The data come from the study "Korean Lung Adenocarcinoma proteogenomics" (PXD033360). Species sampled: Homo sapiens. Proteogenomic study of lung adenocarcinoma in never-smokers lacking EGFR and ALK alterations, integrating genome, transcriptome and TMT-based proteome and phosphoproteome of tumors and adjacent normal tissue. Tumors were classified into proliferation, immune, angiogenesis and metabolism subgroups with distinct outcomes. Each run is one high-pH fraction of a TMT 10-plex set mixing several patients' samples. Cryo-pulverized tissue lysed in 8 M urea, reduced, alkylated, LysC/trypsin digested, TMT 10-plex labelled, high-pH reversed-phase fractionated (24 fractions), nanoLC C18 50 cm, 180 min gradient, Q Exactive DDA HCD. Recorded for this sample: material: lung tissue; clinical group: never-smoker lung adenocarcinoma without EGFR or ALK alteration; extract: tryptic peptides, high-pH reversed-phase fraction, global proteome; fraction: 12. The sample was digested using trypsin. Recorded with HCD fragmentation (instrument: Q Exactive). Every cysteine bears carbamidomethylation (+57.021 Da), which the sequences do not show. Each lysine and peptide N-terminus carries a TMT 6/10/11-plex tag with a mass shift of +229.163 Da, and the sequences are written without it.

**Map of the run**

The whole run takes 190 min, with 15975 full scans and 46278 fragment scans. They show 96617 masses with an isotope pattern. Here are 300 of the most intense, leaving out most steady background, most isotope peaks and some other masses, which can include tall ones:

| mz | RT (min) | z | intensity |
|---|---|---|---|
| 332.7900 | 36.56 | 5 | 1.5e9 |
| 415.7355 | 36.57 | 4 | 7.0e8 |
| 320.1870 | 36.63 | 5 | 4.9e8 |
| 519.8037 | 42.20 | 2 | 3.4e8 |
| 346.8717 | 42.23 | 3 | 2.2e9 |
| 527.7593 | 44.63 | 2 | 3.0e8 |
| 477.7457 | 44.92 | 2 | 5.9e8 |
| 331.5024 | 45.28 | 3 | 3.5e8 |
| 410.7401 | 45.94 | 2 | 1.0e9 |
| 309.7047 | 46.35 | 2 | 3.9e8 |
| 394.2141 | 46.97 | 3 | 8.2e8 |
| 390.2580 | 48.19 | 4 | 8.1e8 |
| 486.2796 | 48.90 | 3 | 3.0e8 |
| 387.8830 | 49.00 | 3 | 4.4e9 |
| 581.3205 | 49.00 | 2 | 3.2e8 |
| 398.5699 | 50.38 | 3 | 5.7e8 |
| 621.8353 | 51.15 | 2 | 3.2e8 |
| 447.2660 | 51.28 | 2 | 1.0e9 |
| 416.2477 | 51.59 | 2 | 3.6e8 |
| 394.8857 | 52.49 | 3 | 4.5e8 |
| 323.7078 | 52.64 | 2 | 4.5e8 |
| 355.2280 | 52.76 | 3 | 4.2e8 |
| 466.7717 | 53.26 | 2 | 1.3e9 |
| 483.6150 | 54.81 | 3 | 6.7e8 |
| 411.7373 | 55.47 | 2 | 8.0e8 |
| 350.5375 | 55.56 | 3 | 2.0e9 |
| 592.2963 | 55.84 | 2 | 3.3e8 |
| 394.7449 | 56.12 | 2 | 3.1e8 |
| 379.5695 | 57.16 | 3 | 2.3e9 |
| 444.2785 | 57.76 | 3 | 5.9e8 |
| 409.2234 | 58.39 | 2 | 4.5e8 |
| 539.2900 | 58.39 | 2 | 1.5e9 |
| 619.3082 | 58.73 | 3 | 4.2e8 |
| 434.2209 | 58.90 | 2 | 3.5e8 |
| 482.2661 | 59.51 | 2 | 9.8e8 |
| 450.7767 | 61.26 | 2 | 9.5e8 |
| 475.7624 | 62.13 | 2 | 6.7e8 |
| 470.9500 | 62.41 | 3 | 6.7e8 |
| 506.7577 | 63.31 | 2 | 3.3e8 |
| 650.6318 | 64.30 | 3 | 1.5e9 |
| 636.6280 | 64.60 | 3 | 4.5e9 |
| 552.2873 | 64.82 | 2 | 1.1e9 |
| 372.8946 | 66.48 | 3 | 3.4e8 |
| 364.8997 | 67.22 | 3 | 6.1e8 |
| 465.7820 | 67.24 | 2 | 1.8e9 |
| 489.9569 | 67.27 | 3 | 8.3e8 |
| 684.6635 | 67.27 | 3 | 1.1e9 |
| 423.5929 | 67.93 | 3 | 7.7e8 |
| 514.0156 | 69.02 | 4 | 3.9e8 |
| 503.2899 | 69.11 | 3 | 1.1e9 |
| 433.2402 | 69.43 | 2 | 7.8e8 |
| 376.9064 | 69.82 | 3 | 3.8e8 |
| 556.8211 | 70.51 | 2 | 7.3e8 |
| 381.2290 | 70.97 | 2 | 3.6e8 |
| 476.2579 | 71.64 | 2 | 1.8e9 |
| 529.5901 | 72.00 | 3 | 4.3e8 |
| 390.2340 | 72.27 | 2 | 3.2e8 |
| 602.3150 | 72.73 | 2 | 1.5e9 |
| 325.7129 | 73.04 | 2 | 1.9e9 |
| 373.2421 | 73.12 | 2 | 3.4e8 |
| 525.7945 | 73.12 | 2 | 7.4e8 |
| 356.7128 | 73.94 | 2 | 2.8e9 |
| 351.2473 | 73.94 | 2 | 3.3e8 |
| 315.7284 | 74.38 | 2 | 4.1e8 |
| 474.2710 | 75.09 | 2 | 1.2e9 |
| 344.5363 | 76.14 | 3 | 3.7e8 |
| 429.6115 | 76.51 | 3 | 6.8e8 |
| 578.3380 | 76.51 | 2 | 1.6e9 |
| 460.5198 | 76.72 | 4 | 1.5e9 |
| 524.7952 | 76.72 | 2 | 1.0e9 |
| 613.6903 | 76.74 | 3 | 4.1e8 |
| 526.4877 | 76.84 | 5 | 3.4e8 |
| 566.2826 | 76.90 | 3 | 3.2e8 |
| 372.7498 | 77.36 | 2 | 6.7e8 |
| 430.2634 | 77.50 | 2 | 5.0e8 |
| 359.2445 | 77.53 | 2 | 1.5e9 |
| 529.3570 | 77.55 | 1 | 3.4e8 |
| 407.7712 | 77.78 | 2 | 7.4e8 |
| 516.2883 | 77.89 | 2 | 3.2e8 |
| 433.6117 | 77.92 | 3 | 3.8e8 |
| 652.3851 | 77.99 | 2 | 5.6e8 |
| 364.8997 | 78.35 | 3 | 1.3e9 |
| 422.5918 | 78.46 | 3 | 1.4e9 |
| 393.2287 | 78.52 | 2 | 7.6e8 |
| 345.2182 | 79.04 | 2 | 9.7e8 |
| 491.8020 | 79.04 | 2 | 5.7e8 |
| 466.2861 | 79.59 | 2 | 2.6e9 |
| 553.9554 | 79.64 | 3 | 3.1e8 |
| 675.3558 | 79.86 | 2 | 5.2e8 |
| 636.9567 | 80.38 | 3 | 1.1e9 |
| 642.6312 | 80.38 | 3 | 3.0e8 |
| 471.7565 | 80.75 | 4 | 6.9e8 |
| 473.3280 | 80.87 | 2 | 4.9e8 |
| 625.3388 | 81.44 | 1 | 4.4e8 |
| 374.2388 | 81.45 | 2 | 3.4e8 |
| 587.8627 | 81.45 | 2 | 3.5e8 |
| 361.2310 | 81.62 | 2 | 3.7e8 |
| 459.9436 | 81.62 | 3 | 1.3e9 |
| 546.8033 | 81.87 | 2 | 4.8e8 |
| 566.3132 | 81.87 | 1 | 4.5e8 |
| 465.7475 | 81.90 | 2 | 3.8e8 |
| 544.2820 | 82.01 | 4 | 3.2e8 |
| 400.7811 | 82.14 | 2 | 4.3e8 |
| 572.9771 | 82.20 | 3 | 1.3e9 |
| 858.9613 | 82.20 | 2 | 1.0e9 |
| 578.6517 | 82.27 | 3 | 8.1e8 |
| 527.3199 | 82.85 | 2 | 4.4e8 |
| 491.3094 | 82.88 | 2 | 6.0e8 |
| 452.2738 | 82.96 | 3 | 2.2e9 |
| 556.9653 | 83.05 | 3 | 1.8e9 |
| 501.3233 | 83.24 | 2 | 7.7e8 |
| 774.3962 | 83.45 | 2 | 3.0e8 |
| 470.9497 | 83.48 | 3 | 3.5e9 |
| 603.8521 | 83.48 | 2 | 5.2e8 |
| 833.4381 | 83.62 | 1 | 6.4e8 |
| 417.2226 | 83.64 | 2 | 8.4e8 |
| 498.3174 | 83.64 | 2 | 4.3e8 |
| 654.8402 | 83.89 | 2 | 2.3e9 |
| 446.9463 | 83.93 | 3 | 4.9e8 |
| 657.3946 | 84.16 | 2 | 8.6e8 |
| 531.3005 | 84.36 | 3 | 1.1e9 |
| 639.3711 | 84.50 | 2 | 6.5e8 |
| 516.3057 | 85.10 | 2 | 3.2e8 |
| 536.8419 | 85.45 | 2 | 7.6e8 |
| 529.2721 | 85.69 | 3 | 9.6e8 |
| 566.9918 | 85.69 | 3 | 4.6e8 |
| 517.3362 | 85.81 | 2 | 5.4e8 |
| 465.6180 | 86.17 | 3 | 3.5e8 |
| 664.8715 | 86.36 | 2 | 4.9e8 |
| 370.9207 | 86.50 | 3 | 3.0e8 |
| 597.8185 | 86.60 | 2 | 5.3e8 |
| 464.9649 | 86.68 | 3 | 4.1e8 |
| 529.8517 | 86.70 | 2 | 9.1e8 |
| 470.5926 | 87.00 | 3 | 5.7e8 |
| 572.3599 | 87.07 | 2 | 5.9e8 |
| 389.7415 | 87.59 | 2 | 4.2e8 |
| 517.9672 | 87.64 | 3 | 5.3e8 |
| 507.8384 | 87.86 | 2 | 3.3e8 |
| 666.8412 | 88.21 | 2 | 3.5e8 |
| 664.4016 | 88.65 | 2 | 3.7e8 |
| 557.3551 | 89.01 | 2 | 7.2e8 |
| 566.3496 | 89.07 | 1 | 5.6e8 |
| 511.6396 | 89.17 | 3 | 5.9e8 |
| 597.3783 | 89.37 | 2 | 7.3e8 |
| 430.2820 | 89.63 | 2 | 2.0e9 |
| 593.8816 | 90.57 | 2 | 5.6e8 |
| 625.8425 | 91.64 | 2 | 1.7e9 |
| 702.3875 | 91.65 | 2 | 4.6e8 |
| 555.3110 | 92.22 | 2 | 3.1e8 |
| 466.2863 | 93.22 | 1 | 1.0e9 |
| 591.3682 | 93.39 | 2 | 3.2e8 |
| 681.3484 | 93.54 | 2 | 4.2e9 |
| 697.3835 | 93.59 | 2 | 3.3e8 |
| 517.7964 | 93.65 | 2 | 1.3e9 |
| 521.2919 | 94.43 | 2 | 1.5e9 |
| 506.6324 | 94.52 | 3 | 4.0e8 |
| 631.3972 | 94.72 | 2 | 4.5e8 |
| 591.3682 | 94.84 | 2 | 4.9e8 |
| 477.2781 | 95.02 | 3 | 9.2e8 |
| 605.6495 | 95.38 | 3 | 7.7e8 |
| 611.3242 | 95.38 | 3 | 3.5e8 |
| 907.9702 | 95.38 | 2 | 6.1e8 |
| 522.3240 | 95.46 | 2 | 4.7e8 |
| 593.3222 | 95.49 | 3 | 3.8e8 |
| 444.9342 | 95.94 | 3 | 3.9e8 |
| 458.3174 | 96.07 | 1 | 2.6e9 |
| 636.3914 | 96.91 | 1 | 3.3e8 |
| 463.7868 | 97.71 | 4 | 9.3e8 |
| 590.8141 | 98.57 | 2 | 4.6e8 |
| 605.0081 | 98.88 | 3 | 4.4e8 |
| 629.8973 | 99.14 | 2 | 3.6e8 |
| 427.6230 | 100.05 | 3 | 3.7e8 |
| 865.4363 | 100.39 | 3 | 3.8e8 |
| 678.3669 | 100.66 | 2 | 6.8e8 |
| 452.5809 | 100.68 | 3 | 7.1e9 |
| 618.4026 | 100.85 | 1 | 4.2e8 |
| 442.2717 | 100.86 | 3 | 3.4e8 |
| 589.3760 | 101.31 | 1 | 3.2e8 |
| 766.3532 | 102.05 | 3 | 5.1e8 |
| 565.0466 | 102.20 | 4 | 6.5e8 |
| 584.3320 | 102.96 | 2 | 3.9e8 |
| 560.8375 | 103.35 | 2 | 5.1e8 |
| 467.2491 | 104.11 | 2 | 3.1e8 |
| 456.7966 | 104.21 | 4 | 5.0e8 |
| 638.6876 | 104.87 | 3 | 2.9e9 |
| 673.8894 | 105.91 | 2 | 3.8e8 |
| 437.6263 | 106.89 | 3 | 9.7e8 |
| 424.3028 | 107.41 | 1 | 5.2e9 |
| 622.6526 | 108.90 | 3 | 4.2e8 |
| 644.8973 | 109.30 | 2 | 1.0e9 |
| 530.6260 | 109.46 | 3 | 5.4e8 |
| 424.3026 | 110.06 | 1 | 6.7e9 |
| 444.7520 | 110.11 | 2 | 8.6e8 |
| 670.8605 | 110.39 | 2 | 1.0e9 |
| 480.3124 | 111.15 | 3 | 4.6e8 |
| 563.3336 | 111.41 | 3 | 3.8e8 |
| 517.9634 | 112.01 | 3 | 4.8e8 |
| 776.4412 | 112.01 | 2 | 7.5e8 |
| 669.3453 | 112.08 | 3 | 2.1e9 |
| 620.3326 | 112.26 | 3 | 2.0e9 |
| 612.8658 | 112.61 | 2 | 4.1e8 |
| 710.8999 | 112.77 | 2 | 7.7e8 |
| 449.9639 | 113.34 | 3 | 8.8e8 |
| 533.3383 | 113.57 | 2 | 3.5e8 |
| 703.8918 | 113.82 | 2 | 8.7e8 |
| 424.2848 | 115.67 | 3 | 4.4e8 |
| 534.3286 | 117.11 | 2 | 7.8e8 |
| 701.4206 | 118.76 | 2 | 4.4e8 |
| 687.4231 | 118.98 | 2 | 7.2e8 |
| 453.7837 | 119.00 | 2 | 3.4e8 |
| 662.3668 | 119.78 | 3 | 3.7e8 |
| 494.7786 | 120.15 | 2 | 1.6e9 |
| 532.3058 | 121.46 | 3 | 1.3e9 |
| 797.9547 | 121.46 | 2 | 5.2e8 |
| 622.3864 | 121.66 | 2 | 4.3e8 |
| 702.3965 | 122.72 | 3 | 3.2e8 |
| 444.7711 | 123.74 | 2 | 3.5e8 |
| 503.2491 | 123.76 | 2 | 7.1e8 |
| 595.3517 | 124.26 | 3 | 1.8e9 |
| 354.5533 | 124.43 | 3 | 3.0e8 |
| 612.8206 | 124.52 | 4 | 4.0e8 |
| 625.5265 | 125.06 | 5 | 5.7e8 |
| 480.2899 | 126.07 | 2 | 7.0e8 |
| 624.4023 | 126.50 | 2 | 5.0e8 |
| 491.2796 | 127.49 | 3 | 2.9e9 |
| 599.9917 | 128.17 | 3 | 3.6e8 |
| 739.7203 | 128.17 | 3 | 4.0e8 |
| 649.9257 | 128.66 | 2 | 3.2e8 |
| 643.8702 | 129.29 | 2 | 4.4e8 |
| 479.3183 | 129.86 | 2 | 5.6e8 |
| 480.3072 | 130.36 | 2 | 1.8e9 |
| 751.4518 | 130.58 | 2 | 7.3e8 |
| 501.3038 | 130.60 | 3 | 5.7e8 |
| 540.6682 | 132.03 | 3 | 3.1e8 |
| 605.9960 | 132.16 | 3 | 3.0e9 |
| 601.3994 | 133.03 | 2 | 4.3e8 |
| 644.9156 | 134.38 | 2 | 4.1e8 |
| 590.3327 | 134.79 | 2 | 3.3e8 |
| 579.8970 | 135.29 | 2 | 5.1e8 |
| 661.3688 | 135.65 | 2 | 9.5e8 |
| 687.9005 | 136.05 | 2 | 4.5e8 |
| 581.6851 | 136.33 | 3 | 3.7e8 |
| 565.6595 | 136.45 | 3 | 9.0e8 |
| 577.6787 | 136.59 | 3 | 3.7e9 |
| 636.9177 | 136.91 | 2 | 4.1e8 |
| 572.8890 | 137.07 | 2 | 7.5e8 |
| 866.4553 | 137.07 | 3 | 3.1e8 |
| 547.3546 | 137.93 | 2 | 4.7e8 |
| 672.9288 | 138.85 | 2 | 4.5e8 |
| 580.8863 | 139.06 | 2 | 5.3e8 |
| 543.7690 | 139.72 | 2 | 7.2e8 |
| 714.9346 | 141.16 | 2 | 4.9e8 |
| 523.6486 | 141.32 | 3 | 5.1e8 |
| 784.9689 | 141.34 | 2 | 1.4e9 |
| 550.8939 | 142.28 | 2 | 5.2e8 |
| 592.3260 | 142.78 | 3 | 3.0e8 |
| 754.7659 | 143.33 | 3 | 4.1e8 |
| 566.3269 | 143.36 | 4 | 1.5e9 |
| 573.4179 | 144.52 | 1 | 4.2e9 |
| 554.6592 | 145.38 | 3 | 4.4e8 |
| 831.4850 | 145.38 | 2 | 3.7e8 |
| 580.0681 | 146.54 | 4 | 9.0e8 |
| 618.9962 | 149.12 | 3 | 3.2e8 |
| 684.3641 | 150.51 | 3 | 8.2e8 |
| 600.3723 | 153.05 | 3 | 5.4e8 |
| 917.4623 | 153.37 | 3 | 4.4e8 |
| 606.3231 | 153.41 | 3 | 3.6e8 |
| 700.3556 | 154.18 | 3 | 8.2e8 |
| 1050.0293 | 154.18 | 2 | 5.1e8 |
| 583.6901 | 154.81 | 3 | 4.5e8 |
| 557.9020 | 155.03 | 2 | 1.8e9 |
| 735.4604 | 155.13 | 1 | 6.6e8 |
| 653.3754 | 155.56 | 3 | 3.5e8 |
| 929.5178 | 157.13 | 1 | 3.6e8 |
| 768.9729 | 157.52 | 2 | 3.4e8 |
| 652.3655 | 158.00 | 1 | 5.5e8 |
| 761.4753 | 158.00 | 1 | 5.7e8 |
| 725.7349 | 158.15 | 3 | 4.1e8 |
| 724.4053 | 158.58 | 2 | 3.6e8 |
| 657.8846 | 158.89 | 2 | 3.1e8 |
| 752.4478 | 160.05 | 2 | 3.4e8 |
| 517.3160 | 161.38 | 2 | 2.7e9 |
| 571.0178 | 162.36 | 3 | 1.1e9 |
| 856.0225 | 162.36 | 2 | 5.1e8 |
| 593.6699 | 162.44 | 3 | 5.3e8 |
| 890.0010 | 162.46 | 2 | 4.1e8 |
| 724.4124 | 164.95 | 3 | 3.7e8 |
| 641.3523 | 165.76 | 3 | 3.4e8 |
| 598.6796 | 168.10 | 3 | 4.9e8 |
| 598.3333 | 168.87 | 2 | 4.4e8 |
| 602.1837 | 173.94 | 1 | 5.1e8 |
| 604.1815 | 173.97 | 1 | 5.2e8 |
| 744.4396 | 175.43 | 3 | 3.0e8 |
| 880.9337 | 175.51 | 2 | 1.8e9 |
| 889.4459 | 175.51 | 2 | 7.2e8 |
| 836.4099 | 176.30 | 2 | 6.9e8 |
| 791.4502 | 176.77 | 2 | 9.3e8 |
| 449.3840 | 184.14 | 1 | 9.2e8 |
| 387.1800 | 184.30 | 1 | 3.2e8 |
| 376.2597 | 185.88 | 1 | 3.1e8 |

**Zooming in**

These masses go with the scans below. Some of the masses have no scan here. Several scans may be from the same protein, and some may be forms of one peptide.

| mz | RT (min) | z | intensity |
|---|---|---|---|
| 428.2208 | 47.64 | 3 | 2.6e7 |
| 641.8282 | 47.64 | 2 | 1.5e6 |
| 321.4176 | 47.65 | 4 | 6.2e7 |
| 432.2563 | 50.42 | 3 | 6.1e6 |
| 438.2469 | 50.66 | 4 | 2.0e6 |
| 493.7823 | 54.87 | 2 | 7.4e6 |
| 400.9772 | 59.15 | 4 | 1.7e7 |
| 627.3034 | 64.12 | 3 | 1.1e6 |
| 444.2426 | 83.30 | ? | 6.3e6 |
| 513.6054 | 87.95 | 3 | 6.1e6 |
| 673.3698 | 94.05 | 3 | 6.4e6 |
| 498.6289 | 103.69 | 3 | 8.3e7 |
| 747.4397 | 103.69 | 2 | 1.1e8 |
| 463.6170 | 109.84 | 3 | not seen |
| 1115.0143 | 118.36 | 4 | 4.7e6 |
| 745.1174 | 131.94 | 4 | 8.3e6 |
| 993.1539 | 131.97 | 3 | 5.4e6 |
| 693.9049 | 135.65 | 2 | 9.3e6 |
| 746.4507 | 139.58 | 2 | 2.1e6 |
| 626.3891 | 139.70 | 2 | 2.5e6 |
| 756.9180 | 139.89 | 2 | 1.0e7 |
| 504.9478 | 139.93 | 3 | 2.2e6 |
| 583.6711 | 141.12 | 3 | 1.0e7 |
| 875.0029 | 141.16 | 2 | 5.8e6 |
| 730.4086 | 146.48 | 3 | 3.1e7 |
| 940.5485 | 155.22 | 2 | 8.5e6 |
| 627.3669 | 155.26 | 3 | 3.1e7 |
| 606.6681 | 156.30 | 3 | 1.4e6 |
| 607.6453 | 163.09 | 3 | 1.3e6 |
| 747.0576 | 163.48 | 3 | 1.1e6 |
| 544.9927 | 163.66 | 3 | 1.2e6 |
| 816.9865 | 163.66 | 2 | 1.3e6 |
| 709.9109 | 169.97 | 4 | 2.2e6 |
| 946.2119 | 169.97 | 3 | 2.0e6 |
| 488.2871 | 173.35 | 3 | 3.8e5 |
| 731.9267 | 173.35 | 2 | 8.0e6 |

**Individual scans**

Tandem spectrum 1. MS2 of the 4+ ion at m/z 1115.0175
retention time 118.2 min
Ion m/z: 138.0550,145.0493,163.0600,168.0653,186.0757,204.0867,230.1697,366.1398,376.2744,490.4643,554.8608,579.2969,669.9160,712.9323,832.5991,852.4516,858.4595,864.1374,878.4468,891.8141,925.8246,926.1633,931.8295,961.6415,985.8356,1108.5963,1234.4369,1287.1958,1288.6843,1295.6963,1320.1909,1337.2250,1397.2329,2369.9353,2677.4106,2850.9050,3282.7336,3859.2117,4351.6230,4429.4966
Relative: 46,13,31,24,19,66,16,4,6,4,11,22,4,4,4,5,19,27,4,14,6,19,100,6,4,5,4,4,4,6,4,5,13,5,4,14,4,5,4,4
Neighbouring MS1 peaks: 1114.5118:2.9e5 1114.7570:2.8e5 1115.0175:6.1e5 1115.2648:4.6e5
Assigned peaks: HexNAc fragment 138.06; HexNAc-2H2O 168.07; HexNAc-H2O 186.08; HexNAc 204.09; tag ion 230.17; HexHexNAc 366.14; y1 376.27; y5^2 554.86; b3 579.30; y8^2 712.93; y3 832.60; Y0^3 864.14; b6 878.45; Y1^3 931.83; y4 961.64; Y0^2 1295.70; Y1^2 1397.23
Ranking:
  FSDGLESN(+1864.63)SSTQFEVKK via the M+2 peak | 0.90

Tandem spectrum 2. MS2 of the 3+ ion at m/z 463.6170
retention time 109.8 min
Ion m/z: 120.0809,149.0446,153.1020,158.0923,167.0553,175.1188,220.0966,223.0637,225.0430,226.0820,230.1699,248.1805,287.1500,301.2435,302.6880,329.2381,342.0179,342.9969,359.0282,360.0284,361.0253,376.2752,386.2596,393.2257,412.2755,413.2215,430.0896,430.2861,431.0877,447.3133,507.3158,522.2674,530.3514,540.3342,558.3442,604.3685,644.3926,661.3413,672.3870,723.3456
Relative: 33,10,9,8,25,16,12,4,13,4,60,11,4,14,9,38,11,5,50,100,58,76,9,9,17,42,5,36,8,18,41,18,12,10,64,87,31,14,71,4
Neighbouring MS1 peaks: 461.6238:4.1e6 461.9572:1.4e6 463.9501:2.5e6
Assigned peaks: tag ion 230.17; a1 301.24; y3^2 302.69; b1 329.24; y1 376.28; b2-H2O 412.28; b2 430.29; y2 507.32; a3 530.35; b3-H2O 540.33; b3 558.34; y3 604.37; a4 644.39; b4 672.39
Ranking:
  VTQNLPMK | 0.99

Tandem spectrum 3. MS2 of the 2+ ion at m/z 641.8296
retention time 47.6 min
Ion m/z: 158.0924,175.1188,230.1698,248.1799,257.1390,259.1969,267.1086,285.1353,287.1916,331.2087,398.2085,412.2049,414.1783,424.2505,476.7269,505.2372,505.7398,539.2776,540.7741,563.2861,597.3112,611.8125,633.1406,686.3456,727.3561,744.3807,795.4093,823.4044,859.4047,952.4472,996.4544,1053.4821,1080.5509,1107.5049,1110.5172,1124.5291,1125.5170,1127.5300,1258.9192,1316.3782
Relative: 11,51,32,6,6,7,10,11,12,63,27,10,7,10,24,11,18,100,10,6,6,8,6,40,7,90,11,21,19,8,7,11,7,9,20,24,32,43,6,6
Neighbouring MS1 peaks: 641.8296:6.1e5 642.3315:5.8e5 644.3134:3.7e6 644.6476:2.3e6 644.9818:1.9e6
Assigned peaks: y1-NH3 158.09; y1 175.12; tag ion 230.17; internal FH-CO 257.14; a1 259.20; internal HE 267.11; internal FH 285.14; b1 287.19; y3 331.21; b5^2 412.20; internal FHE 414.18; b2 424.25; b6^2 476.73; b7^2 505.24; b3 539.28; y5 597.31; b4 686.35; y6-NH3 727.36; y6 744.38; a5 795.41; b5 823.40; y7 859.40; b6 952.45
Ranking:
  GHDFHEGVR | 0.99

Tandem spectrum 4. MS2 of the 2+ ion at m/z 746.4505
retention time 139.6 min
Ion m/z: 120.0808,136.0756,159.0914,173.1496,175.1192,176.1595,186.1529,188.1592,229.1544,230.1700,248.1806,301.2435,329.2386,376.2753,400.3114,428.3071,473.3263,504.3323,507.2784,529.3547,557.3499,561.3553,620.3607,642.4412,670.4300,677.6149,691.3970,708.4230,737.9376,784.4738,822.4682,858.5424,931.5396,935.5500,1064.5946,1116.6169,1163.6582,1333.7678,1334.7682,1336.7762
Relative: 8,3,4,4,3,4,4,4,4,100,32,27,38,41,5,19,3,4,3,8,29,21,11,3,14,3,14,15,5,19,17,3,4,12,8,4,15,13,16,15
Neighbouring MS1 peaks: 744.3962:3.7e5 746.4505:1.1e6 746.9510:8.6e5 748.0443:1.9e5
Assigned peaks: imm F 120.08; tag ion 230.17; a1 301.24; b1 329.24; y1 376.28; a2 400.31; b2 428.31; y2 504.33; a3 529.35; b3 557.35; y3 561.36; a4 642.44; b4 670.43; y4-NH3 691.40; y4 708.42; prec-NH3^2 737.94; b5 784.47; y5 822.47; b6 931.54; y6 935.55; y7 1064.59; b8 1116.62; y8 1163.66
Ranking:
  VVELNFGQK | 0.99

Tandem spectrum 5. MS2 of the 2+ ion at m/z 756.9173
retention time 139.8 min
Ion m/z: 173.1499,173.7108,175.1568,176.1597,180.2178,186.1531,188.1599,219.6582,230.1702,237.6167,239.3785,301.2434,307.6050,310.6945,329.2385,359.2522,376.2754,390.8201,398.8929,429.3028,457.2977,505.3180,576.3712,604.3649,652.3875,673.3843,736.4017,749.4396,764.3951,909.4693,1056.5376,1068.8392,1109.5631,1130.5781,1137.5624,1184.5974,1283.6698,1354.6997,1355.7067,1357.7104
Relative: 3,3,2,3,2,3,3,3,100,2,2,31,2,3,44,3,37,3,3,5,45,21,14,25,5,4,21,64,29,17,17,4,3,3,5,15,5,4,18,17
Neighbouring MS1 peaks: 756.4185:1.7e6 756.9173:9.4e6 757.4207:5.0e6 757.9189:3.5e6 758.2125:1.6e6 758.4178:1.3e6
Assigned peaks: tag ion 230.17; a1 301.24; b1 329.24; y1-NH3 359.25; y1 376.28; a2 429.30; b2 457.30; y2 505.32; a3 576.37; b3 604.36; y3 652.39; a4 736.40; y4 749.44; b4 764.40; y5 909.47; y6 1056.54; a7 1109.56; b7 1137.56; y7 1184.60
Ranking:
  VQFCPFEK | 0.99

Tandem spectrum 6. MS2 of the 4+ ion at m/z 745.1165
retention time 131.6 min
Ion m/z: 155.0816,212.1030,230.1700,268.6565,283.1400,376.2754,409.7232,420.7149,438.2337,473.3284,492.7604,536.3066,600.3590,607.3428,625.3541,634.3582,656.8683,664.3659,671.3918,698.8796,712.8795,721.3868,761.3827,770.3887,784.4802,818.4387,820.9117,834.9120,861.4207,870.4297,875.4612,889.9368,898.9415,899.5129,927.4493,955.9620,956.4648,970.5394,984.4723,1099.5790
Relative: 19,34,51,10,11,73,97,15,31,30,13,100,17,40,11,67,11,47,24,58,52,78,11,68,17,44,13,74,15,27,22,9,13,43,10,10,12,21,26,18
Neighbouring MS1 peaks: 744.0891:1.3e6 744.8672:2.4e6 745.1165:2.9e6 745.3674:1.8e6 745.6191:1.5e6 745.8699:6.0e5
Assigned peaks: internal GP 155.08; internal GPG 212.10; tag ion 230.17; y2^2 268.66; internal GAGP 283.14; y1 376.28; y6^2 409.72; y7^2 438.23; y2 536.31; b3 600.36; y3 607.34; y4 664.37; b4 671.39; y5 721.39; b5 784.48; y6 818.44; y7 875.46; b7 970.54; b8 1099.58
Ranking:
  LQEALDAEM(+15.99)LEDEAGGGGAGPGGACK | 0.90

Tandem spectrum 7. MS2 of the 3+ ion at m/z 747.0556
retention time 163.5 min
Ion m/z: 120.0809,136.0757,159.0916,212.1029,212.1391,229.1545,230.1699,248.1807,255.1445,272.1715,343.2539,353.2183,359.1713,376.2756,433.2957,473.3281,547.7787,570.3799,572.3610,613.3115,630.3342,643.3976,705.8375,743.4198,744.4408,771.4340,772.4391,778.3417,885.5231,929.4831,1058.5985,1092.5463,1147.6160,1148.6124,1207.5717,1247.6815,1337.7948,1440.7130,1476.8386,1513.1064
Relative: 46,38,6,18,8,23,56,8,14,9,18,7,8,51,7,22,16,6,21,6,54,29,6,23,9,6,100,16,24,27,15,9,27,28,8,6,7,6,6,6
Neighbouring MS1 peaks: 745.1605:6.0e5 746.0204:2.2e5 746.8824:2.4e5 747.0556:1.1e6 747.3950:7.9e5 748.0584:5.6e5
Assigned peaks: imm F 120.08; imm Y 136.08; internal PN 212.10; tag ion 230.17; y2-NH3 255.14; y2 272.17; b1 343.25; internal PNF 359.17; b3 572.36; y5-NH3 613.31; y5 630.33; b4 643.40; y6 743.42; a5 744.44; b5 772.44; b6 885.52; y8 929.48; y9 1092.55; b8 1147.62; b8 M+1 1148.61; y10 1207.57
Ranking:
  LTQAQ(+0.98)IFDYGEIPNFPR | 0.99

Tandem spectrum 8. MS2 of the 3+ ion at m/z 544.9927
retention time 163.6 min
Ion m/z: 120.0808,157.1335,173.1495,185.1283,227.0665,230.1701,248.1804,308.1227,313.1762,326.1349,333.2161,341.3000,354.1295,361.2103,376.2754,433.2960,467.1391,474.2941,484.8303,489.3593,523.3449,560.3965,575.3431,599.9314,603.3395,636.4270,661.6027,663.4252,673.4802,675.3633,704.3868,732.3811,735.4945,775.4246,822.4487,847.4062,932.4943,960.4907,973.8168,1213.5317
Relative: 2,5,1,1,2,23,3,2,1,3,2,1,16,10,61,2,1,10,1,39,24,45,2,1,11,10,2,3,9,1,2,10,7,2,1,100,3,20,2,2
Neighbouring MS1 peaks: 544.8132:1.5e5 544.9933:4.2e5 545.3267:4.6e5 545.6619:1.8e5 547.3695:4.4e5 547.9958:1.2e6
Assigned peaks: internal LA-CO 157.13; internal LA 185.13; tag ion 230.17; a1 333.22; b1 361.21; y1 376.28; b2 474.29; y2 489.36; y3 560.40; a3 575.34; b3 603.34; y4 673.48; a4 704.39; b4 732.38; b5 847.41; a6 932.49; b6 960.49
Ranking:
  MLEEDLLALK | 0.99

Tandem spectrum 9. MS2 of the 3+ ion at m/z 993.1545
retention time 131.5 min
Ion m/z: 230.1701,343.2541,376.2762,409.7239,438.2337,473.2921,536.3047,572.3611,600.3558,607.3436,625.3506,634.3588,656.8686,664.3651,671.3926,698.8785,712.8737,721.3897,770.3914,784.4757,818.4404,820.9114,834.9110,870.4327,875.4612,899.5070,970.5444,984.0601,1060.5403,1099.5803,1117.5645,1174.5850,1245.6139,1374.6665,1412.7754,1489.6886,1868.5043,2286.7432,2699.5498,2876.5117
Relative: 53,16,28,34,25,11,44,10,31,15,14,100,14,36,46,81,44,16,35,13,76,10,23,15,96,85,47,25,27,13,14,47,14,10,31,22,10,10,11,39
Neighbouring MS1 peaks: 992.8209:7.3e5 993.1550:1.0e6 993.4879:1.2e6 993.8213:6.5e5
Same neutral mass as scan 6, in a different charge state and at about the same time. Recurring here: that scan's y2, y3, y4, y5, y6, y6^2, y7 and y7^2.
Assigned peaks: tag ion 230.17; b1 343.25; y1 376.28; y6^2 409.72; y7^2 438.23; y2 536.30; a3 572.36; b3 600.36; y3 607.34; y4 664.37; b4 671.39; y5 721.39; b5 784.48; y6 818.44; y7 875.46; b6 899.51; b7 970.54; y10 1060.54; b8 1099.58; y11 1117.56; y12 1174.59; y13 1245.61; y14 1374.67; y15 1489.69
Ranking:
  LQEALDAEM(+15.99)LEDEAGGGGAGPGGACK | 0.90

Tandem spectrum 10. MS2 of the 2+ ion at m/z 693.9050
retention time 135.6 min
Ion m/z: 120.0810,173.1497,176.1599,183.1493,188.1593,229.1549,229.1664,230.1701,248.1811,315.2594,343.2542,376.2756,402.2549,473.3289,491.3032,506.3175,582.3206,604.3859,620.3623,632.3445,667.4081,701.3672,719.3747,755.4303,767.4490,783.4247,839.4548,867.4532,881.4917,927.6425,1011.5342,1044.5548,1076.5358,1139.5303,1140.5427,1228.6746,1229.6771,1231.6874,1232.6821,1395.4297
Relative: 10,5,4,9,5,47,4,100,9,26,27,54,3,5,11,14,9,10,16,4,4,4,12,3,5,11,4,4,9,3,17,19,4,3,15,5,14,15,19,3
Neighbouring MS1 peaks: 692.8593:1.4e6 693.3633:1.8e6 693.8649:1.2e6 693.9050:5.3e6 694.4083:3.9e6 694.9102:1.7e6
Assigned peaks: tag ion 230.17; a1 315.26; b1 343.25; y1 376.28; y2 491.30; b2 506.32; y3 604.39; b3 620.36; a4 755.43; y4 767.45; b4 783.42; y5 881.49; b6 1011.53; y6 1044.55
Ranking:
  LYNYLDK | 0.95

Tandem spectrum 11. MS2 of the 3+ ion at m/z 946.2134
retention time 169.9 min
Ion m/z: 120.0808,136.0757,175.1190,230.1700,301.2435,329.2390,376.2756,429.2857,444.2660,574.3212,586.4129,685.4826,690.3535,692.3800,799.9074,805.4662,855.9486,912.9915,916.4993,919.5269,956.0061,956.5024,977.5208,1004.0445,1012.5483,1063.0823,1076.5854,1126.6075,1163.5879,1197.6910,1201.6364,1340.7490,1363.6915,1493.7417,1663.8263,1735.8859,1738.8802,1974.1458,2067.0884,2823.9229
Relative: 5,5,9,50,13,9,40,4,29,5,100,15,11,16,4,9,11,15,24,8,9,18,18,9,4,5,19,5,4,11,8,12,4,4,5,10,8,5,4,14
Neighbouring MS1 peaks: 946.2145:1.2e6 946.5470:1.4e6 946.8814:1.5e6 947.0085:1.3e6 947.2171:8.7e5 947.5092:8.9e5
Assigned peaks: imm F 120.08; tag ion 230.17; a1 301.24; b1 329.24; y1 376.28; b2 444.27; y3 586.41; y4 685.48; b10^2 690.35; b4 692.38; b5 805.47; b13^2 855.95; b15^2 956.01; b15^2 M+1 956.50; b16-NH3^2 1004.04; b16^2 1012.55; b17^2 1076.59
Ranking:
  VDFTLSSERDFALLSLQVPLK | 0.99

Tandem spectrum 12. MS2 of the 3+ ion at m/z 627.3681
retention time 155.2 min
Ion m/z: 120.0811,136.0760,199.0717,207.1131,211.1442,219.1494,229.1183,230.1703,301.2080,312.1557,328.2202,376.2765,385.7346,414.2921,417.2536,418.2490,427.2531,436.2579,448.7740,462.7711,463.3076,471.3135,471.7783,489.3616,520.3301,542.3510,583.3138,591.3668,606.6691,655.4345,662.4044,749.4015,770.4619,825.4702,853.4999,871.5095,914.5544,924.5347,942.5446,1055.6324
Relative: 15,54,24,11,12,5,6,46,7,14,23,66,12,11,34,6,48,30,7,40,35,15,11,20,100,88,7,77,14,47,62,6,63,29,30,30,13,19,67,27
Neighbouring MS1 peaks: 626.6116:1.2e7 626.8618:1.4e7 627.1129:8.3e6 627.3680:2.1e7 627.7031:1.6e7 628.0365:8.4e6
Assigned peaks: imm Y 136.08; internal LD 229.12; tag ion 230.17; b1 301.21; y1 376.28; b2 414.29; y2 463.31; b3 471.31; y3 520.33; b4 542.35; y4 591.37; b5 655.43; y5 662.40; b6 770.46; y6 825.47; b7-H2O 853.50; b7 871.51; a8 914.55; b8-H2O 924.53; b8 942.54; b9 1055.63
Ranking:
  ALGALDTALYAAGSK | 0.99

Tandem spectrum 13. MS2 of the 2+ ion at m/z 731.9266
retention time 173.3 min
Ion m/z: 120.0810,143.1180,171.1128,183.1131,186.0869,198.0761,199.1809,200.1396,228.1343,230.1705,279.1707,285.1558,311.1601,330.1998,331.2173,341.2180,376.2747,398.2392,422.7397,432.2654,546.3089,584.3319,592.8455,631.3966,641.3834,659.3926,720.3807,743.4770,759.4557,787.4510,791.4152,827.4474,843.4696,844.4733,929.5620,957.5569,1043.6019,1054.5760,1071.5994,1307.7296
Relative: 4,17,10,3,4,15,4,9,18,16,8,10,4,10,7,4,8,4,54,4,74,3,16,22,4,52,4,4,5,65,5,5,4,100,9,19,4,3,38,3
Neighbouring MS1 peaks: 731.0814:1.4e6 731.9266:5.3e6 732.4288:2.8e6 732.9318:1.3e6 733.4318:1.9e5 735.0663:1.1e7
Assigned peaks: imm F 120.08; internal GI-CO 143.12; internal GI 171.11; internal QG 186.09; internal NI-CO 200.14; internal NI 228.13; tag ion 230.17; y2 279.17; internal GIN 285.16; b1 331.22; internal INL 341.22; internal GINL 398.24; b2 432.27; b3 546.31; a4 631.40; b4-H2O 641.38; b4 659.39; a5 759.46; b5 787.45; b6-NH3 827.45; b6 844.47; a7 929.56; b7 957.56; a8 1043.60; b8-NH3 1054.58; b8 1071.60
Ranking:
  TTNIQGINLLF | 0.99

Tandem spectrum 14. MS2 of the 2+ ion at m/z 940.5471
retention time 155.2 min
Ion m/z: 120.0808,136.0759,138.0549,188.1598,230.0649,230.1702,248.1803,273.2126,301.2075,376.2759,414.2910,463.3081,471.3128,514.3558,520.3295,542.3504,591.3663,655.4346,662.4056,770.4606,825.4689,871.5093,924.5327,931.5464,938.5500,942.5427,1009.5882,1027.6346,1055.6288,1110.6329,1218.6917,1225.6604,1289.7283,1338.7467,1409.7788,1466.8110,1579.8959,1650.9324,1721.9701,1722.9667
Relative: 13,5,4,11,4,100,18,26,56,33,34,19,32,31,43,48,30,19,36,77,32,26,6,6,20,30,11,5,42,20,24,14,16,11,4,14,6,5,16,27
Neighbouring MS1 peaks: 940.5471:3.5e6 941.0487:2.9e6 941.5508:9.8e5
Same neutral mass as scan 12, in a different charge state and at about the same time. Shared peaks include scan 12's b8, b9, y1, y2, y3, y4, y5 and y6.
Assigned peaks: imm Y 136.08; tag ion 230.17; a1 273.21; b1 301.21; y1 376.28; b2 414.29; y2 463.31; b3 471.31; a4 514.36; y3 520.33; b4 542.35; y4 591.37; b5 655.43; y5 662.41; b6 770.46; y6 825.47; b7 871.51; b8-H2O 924.53; prec-H2O^2 931.55; y7 938.55; b8 942.54; y8 1009.59; a9 1027.63; b9 1055.63; y9 1110.63; b10 1218.69; y10 1225.66; b11 1289.73; y11 1338.75; y12 1409.78; y13 1466.81; y14 1579.90
Ranking:
  ALGALDTALYAAGSK | 0.99

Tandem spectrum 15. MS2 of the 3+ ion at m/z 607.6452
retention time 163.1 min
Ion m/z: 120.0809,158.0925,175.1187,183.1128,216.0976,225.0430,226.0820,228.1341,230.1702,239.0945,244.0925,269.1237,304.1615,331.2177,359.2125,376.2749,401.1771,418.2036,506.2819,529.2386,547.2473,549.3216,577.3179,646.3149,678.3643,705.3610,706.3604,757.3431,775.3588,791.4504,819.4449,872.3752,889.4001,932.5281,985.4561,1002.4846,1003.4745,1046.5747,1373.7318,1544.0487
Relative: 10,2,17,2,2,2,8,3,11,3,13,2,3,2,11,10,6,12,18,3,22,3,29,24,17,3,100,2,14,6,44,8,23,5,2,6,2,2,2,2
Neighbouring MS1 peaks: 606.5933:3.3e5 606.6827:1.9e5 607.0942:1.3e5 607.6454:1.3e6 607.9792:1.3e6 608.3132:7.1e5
Assigned peaks: imm F 120.08; y1-NH3 158.09; y1 175.12; internal NE-CO 216.10; internal NE-H2O 226.08; internal LN 228.13; tag ion 230.17; internal NE 244.09; y2 304.16; a1 331.22; b1 359.21; y3-NH3 401.18; y3 418.20; b2 506.28; y4-H2O 529.24; y4 547.25; a3 549.32; b3 577.32; y5 646.31; a4 678.36; b4 706.36; y6-H2O 757.34; y6 775.36; a5 791.45; b5 819.44; y7-NH3 872.38; y7 889.40; b6 932.53; y8-NH3 985.46; y8 1002.48; b7 1046.57
Ranking:
  EFAELLNEVENER | 0.99

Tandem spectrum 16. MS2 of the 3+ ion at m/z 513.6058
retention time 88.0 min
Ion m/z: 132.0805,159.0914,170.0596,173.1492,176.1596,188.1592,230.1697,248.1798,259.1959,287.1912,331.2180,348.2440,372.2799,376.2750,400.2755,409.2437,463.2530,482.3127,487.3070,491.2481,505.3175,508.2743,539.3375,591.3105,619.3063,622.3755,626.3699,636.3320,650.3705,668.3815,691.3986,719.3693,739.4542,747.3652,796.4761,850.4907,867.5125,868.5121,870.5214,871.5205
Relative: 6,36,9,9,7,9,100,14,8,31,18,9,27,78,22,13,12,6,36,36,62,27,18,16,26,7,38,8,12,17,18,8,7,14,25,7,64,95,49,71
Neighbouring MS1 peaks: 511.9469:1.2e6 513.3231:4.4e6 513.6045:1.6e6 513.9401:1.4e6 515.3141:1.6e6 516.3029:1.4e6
Assigned peaks: imm W 159.09; tag ion 230.17; b1 331.22; y1 376.28; a2 463.25; y2-H2O 487.31; b2 491.25; y2 505.32; a3 591.31; b3 619.31; y3 691.40; a4 719.37; b4 747.37
Ranking:
  TCQQTWEK | 0.99

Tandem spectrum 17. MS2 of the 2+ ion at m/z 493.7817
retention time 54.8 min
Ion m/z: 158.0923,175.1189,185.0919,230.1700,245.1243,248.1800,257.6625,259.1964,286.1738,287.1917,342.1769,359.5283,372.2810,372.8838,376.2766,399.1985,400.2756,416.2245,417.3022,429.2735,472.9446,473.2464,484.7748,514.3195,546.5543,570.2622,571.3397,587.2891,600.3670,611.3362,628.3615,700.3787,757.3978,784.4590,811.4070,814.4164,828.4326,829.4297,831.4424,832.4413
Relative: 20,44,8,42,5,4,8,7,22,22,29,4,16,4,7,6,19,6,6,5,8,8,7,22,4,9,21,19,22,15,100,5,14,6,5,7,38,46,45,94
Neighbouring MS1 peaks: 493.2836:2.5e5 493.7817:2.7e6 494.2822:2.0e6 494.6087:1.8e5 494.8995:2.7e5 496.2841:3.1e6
Assigned peaks: y1-NH3 158.09; y1 175.12; internal PS 185.09; tag ion 230.17; y2-NH3 245.12; a1 259.20; b1 287.19; y3-NH3 342.18; a2 372.28; y4-NH3 399.20; b2 400.28; y4 416.22; y5 473.25; prec-H2O^2 484.77; b3 514.32; y6-NH3 570.26; b4 571.34; y6 587.29; a5 600.37; b5-NH3 611.34; b5 628.36; y7 700.38
Ranking:
  GINGGPSR | 0.99

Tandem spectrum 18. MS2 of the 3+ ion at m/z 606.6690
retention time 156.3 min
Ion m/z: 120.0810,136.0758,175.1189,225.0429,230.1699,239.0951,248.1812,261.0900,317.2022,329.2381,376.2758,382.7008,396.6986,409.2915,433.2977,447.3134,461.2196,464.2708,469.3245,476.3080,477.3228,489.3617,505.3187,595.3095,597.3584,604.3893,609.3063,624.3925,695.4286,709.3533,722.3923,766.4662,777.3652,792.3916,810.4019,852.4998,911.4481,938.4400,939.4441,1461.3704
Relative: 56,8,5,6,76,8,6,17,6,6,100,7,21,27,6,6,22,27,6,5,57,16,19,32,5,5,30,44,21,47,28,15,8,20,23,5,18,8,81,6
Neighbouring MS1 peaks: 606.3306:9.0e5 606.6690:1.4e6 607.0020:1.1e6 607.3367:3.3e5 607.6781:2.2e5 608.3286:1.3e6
Assigned peaks: imm F 120.08; tag ion 230.17; b1 317.20; y1 376.28; b2 464.27; y2 477.32; b3 595.31; y3 624.39; y4 695.43; b4 709.35; y5 766.47; b5-H2O 792.39; b5 810.40; a6 911.45; b6 939.44
Ranking:
  SFMNTELAAFTK | 0.99

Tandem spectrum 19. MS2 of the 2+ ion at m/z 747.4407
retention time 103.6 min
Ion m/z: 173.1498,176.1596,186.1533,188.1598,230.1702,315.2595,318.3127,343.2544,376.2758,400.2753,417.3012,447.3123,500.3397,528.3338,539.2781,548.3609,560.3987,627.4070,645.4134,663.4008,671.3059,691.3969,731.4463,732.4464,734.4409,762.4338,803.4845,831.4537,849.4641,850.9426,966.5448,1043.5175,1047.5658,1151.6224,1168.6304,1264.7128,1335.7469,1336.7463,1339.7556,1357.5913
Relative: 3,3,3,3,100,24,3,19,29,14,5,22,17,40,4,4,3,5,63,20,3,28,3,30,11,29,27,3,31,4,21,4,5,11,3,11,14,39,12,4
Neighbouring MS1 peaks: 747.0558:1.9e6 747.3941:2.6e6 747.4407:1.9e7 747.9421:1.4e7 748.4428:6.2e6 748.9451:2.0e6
Assigned peaks: tag ion 230.17; a1 315.26; b1 343.25; y1 376.28; b2 400.28; y2 447.31; a3 500.34; b3 528.33; y3 548.36; y4-H2O 627.41; y4 645.41; a4 663.40; b4 691.40; y5 732.45; a5 734.44; b5 762.43; y6 803.48; b6-H2O 831.45; b6 849.46; y7 966.54; b8 1047.57; y9 1151.62
Ranking:
  LGQYASPTAK | 0.99

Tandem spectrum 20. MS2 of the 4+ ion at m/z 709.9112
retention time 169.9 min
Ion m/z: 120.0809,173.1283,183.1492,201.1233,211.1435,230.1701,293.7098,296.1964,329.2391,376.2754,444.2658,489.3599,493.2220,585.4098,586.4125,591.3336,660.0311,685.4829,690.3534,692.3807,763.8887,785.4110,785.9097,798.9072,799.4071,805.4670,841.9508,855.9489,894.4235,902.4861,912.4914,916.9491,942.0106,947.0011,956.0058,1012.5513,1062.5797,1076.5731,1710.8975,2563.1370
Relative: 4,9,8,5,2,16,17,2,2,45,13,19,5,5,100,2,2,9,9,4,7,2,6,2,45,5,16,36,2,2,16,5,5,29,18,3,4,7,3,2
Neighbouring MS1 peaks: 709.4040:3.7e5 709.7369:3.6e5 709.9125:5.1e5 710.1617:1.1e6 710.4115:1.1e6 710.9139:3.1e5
Same neutral mass as scan 11, at another charge and at about the same time. Recurring here: scan 11's b10^2, b13^2, b15^2, b16^2, b17^2, y1, y3 and y4.
Assigned peaks: imm F 120.08; internal LS-CO 173.13; internal PL-CO 183.15; internal LS 201.12; internal PL 211.14; tag ion 230.17; y3^2 293.71; b1 329.24; y1 376.28; b2 444.27; y2 489.36; y3 586.41; b3 591.33; y4 685.48; b10^2 690.35; b4 692.38; b11^2 763.89; b12^2 799.41; b5 805.47; b13^2 855.95; b14^2 912.49; b15-H2O^2 947.00; b15^2 956.01; b16^2 1012.55; b17^2 1076.57; b13 1710.90
Ranking:
  VDFTLSSERDFALLSLQVPLK | 0.99

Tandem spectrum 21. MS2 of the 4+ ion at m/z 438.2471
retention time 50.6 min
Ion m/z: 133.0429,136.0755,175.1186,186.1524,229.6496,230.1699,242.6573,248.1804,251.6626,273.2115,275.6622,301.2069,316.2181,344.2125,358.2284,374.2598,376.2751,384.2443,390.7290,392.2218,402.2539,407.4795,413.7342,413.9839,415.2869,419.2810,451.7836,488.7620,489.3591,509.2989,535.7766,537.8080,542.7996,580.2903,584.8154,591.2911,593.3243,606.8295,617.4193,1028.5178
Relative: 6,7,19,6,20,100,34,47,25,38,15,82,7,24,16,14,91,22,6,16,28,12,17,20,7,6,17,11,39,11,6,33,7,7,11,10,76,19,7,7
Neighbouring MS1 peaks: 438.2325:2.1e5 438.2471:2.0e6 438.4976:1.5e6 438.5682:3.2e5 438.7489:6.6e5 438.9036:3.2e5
Assigned peaks: no assignments
Ranking: no confident match

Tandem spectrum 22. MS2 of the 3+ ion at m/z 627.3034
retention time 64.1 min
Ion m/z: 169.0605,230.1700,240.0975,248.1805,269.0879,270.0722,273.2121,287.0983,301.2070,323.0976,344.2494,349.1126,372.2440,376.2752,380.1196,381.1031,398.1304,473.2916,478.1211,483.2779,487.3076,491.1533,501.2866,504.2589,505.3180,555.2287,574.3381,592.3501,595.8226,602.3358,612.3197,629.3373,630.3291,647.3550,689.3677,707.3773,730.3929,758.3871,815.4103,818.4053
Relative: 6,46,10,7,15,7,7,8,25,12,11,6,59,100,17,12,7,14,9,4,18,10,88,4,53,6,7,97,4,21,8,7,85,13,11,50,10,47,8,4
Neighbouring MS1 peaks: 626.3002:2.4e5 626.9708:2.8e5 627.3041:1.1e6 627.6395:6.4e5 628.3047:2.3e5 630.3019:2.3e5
Assigned peaks: tag ion 230.17; a1 273.21; b1 301.21; a2 344.25; b2 372.24; y1 376.28; a3 473.29; b3-H2O 483.28; y2-H2O 487.31; b3 501.29; y2 505.32; y3-H2O 574.34; y3 592.35; a4 602.34; b4-H2O 612.32; b4 630.33; y4-H2O 689.37; y4 707.38; a5 730.39; b5 758.39; b6 815.41; y5-NH3 818.41
Ranking:
  AAEEQGDDQDSEK | 0.99

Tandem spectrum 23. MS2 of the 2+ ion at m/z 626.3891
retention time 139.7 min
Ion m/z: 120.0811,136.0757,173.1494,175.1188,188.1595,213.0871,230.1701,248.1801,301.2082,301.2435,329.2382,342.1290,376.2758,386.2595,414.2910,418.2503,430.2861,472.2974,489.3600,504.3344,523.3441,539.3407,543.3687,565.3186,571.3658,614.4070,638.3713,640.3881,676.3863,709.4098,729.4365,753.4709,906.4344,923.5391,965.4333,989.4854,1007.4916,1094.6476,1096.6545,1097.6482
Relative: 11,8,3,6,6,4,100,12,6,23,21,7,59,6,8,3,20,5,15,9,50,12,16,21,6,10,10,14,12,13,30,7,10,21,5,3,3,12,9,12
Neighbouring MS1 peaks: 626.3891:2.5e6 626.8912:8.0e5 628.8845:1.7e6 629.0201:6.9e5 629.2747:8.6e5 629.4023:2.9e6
Assigned peaks: imm F 120.08; tag ion 230.17; a1 301.24; b1 329.24; y1 376.28; b2 430.29; y2 523.34; b3 543.37; b4 614.41; y3 638.37; y4 709.41; b5 729.44; y6 923.54
Ranking:
  VTLADFK | 0.99

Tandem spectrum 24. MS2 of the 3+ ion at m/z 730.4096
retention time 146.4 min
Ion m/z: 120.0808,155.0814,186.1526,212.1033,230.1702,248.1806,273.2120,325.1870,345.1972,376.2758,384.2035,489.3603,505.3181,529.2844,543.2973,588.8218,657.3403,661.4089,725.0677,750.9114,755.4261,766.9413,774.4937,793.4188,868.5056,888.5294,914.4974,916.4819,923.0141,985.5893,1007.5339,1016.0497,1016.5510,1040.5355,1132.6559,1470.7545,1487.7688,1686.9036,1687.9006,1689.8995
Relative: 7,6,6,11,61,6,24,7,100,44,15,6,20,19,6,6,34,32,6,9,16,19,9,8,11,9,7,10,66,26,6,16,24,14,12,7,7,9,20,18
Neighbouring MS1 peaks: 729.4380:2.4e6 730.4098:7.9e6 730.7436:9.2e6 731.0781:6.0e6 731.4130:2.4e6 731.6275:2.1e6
Assigned peaks: imm F 120.08; internal NP 212.10; tag ion 230.17; internal PNI 325.19; b1 345.20; y1 376.28; y2 505.32; b7^2 529.28; b3 543.30; b4 657.34; y4 661.41; y11^2 766.94; y5 774.49; b12^2 793.42; y6 888.53; y14-NH3^2 914.50; y14^2 923.01; y7 985.59; b7-NH3 1040.54; y8 1132.66
Ranking:
  DPTNPFRFPNIGVEK | 0.99

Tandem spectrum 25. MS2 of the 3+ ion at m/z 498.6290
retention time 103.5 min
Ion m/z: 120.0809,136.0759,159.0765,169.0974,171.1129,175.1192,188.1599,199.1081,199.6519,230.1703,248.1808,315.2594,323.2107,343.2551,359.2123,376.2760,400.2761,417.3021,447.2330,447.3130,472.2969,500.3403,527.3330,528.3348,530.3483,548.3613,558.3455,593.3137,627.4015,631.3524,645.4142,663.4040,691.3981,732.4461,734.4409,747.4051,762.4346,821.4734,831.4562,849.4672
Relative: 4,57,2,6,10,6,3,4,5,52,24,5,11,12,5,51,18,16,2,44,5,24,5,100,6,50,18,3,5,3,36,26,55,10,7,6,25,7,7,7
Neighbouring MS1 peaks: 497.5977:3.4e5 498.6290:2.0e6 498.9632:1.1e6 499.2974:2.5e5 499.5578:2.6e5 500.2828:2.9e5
Same neutral mass as scan 19, at another charge and at about the same time. Shared peaks include that scan's b4, b5, b6, y1, y2, y3, y4 and y5.
Assigned peaks: imm Y 136.08; internal AS 159.08; internal PT-CO 171.11; internal PT 199.11; tag ion 230.17; a1 315.26; y4^2 323.21; b1 343.26; y1 376.28; b2 400.28; y2 447.31; a3 500.34; b3 528.33; y3-H2O 530.35; y3 548.36; y4-H2O 627.40; y4 645.41; a4 663.40; b4 691.40; y5 732.45; a5 734.44; b5 762.43; a6 821.47; b6-H2O 831.46; b6 849.47
Ranking:
  LGQYASPTAK | 0.99

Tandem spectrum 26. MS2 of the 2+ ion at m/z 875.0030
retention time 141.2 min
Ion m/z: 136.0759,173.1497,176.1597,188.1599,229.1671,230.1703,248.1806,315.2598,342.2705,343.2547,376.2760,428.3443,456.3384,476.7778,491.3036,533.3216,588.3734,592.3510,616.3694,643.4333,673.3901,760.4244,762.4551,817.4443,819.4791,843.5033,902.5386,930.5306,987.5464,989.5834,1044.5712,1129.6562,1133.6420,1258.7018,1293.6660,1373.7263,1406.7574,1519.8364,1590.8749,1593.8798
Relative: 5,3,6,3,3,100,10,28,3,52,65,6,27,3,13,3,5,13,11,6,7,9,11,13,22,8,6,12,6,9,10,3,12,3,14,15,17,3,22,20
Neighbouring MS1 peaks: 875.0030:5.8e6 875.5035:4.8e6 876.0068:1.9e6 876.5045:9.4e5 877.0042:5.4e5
Assigned peaks: tag ion 230.17; a1 315.26; b1 343.25; y1 376.28; a2 428.34; b2 456.34; y2 491.30; a3 588.37; y3 592.35; b3 616.37; b4 673.39; b5 760.42; y5 762.46; b6 817.44; y6 819.48; a7 902.54; b7 930.53; b8 987.55; y8 989.58; b9 1044.57; y10 1133.64; b11 1258.70; y11 1293.67; b12 1373.73; y12 1406.76
Ranking:
  IICGSGLGGLTDK | 0.99

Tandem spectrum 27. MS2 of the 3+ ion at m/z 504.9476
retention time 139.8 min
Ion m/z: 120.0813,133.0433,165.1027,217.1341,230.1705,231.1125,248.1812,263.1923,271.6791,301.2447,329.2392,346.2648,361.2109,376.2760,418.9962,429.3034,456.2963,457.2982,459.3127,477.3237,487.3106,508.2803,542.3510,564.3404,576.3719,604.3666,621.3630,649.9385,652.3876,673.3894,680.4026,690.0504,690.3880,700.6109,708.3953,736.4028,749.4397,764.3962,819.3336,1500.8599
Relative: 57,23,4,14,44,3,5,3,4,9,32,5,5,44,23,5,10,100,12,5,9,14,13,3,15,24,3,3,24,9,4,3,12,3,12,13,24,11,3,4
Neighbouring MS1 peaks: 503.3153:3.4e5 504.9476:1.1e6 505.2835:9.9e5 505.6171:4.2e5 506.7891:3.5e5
Same neutral mass as scan 5, at another charge and at about the same time. Recurring here: that scan's b1, b2, b3, b4, y1, y3 and y4.
Assigned peaks: imm F 120.08; imm C(cam) 133.04; tag ion 230.17; a1 301.24; b1 329.24; y1 376.28; a2 429.30; b2 457.30; y2-H2O 487.31; a3 576.37; b3 604.37; y3 652.39; a4 736.40; y4 749.44; b4 764.40
Ranking:
  VQFCPFEK | 0.99

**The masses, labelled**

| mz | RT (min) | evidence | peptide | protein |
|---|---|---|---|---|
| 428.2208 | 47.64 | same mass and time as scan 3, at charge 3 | GHDFHEGVR | HIBCH |
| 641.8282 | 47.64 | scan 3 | GHDFHEGVR | HIBCH |
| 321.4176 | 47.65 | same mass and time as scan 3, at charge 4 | GHDFHEGVR | HIBCH |
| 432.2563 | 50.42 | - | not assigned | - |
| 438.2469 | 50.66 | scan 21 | not assigned | - |
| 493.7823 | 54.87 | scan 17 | GINGGPSR | ATXN2L |
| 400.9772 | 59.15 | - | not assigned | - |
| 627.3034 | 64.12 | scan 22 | AAEEQGDDQDSEK | HNRNPUL2 |
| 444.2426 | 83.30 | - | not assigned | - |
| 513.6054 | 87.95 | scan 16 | TCQQTWEK | ATP6V1C1 |
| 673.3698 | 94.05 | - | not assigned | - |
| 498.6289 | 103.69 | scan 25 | LGQYASPTAK | C4A (or a close relative) |
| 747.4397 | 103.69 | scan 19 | LGQYASPTAK | C4A (or a close relative) |
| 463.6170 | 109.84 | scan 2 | VTQNLPMK | HNRNPUL2 |
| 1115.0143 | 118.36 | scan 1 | FSDGLESN(+1864.63)SSTQFEVKK via the M+2 peak | C4A (or a close relative) |
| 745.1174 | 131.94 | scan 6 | LQEALDAEM(+15.99)LEDEAGGGGAGPGGACK | HNRNPUL2 |
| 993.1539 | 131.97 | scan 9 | LQEALDAEM(+15.99)LEDEAGGGGAGPGGACK | HNRNPUL2 |
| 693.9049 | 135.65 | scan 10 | LYNYLDK | C4A (or a close relative) |
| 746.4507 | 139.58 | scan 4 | VVELNFGQK | HNRNPUL2 |
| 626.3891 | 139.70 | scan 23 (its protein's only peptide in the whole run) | VTLADFK | DVL3 (or a close relative) (rests on one peptide) |
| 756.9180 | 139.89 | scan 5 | VQFCPFEK | MRPL53 |
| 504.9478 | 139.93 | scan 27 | VQFCPFEK | MRPL53 |
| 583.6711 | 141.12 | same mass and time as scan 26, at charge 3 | IICGSGLGGLTDK | PNP |
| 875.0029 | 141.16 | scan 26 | IICGSGLGGLTDK | PNP |
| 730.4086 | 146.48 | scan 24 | DPTNPFRFPNIGVEK | ADAM10 |
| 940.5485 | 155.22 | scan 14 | ALGALDTALYAAGSK | C4A (or a close relative) |
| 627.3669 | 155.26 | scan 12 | ALGALDTALYAAGSK | C4A (or a close relative) |
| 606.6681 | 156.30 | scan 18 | SFMNTELAAFTK | S100A11 |
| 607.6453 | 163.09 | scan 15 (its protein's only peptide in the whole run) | EFAELLNEVENER | OPHN1 (rests on one peptide) |
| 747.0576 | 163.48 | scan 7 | LTQAQ(+0.98)IFDYGEIPNFPR | PNP |
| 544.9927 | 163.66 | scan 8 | MLEEDLLALK | HIBCH |
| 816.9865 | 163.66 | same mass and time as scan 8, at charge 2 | MLEEDLLALK | HIBCH |
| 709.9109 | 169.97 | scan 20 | VDFTLSSERDFALLSLQVPLK | C4A (or a close relative) |
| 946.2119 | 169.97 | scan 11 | VDFTLSSERDFALLSLQVPLK | C4A (or a close relative) |
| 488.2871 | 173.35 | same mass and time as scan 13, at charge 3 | TTNIQGINLLF | C4A (or a close relative) |
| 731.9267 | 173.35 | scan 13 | TTNIQGINLLF | C4A (or a close relative) |

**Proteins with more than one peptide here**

- Scans 1, 10, 11, 12, 13, 14, 19, 20 and 25: 6 peptides of Complement C4-A (C4A, P0C0L4). These scans cover residues 72-92, 124-134, 219-235, 600-614, 691-700 and 855-861 of its 1744 residues. Each could also come from a close relative.
- Scans 2, 4, 6, 9 and 22: 4 peptides of Heterogeneous nuclear ribonucleoprotein U-like protein 2 (HNRNPUL2, Q1KMD3). These scans cover residues 33-58, 175-187, 298-305 and 409-417 of its 747 residues.
- Scans 3 and 8: 2 peptides of 3-hydroxyisobutyryl-CoA hydrolase, mitochondrial (HIBCH, Q6NVY1). These scans cover residues 224-233 and 339-347 of its 386 residues.
- Scans 7 and 26: 2 peptides of Purine nucleoside phosphorylase (PNP, P00491). These scans cover residues 29-58 of its 289 residues.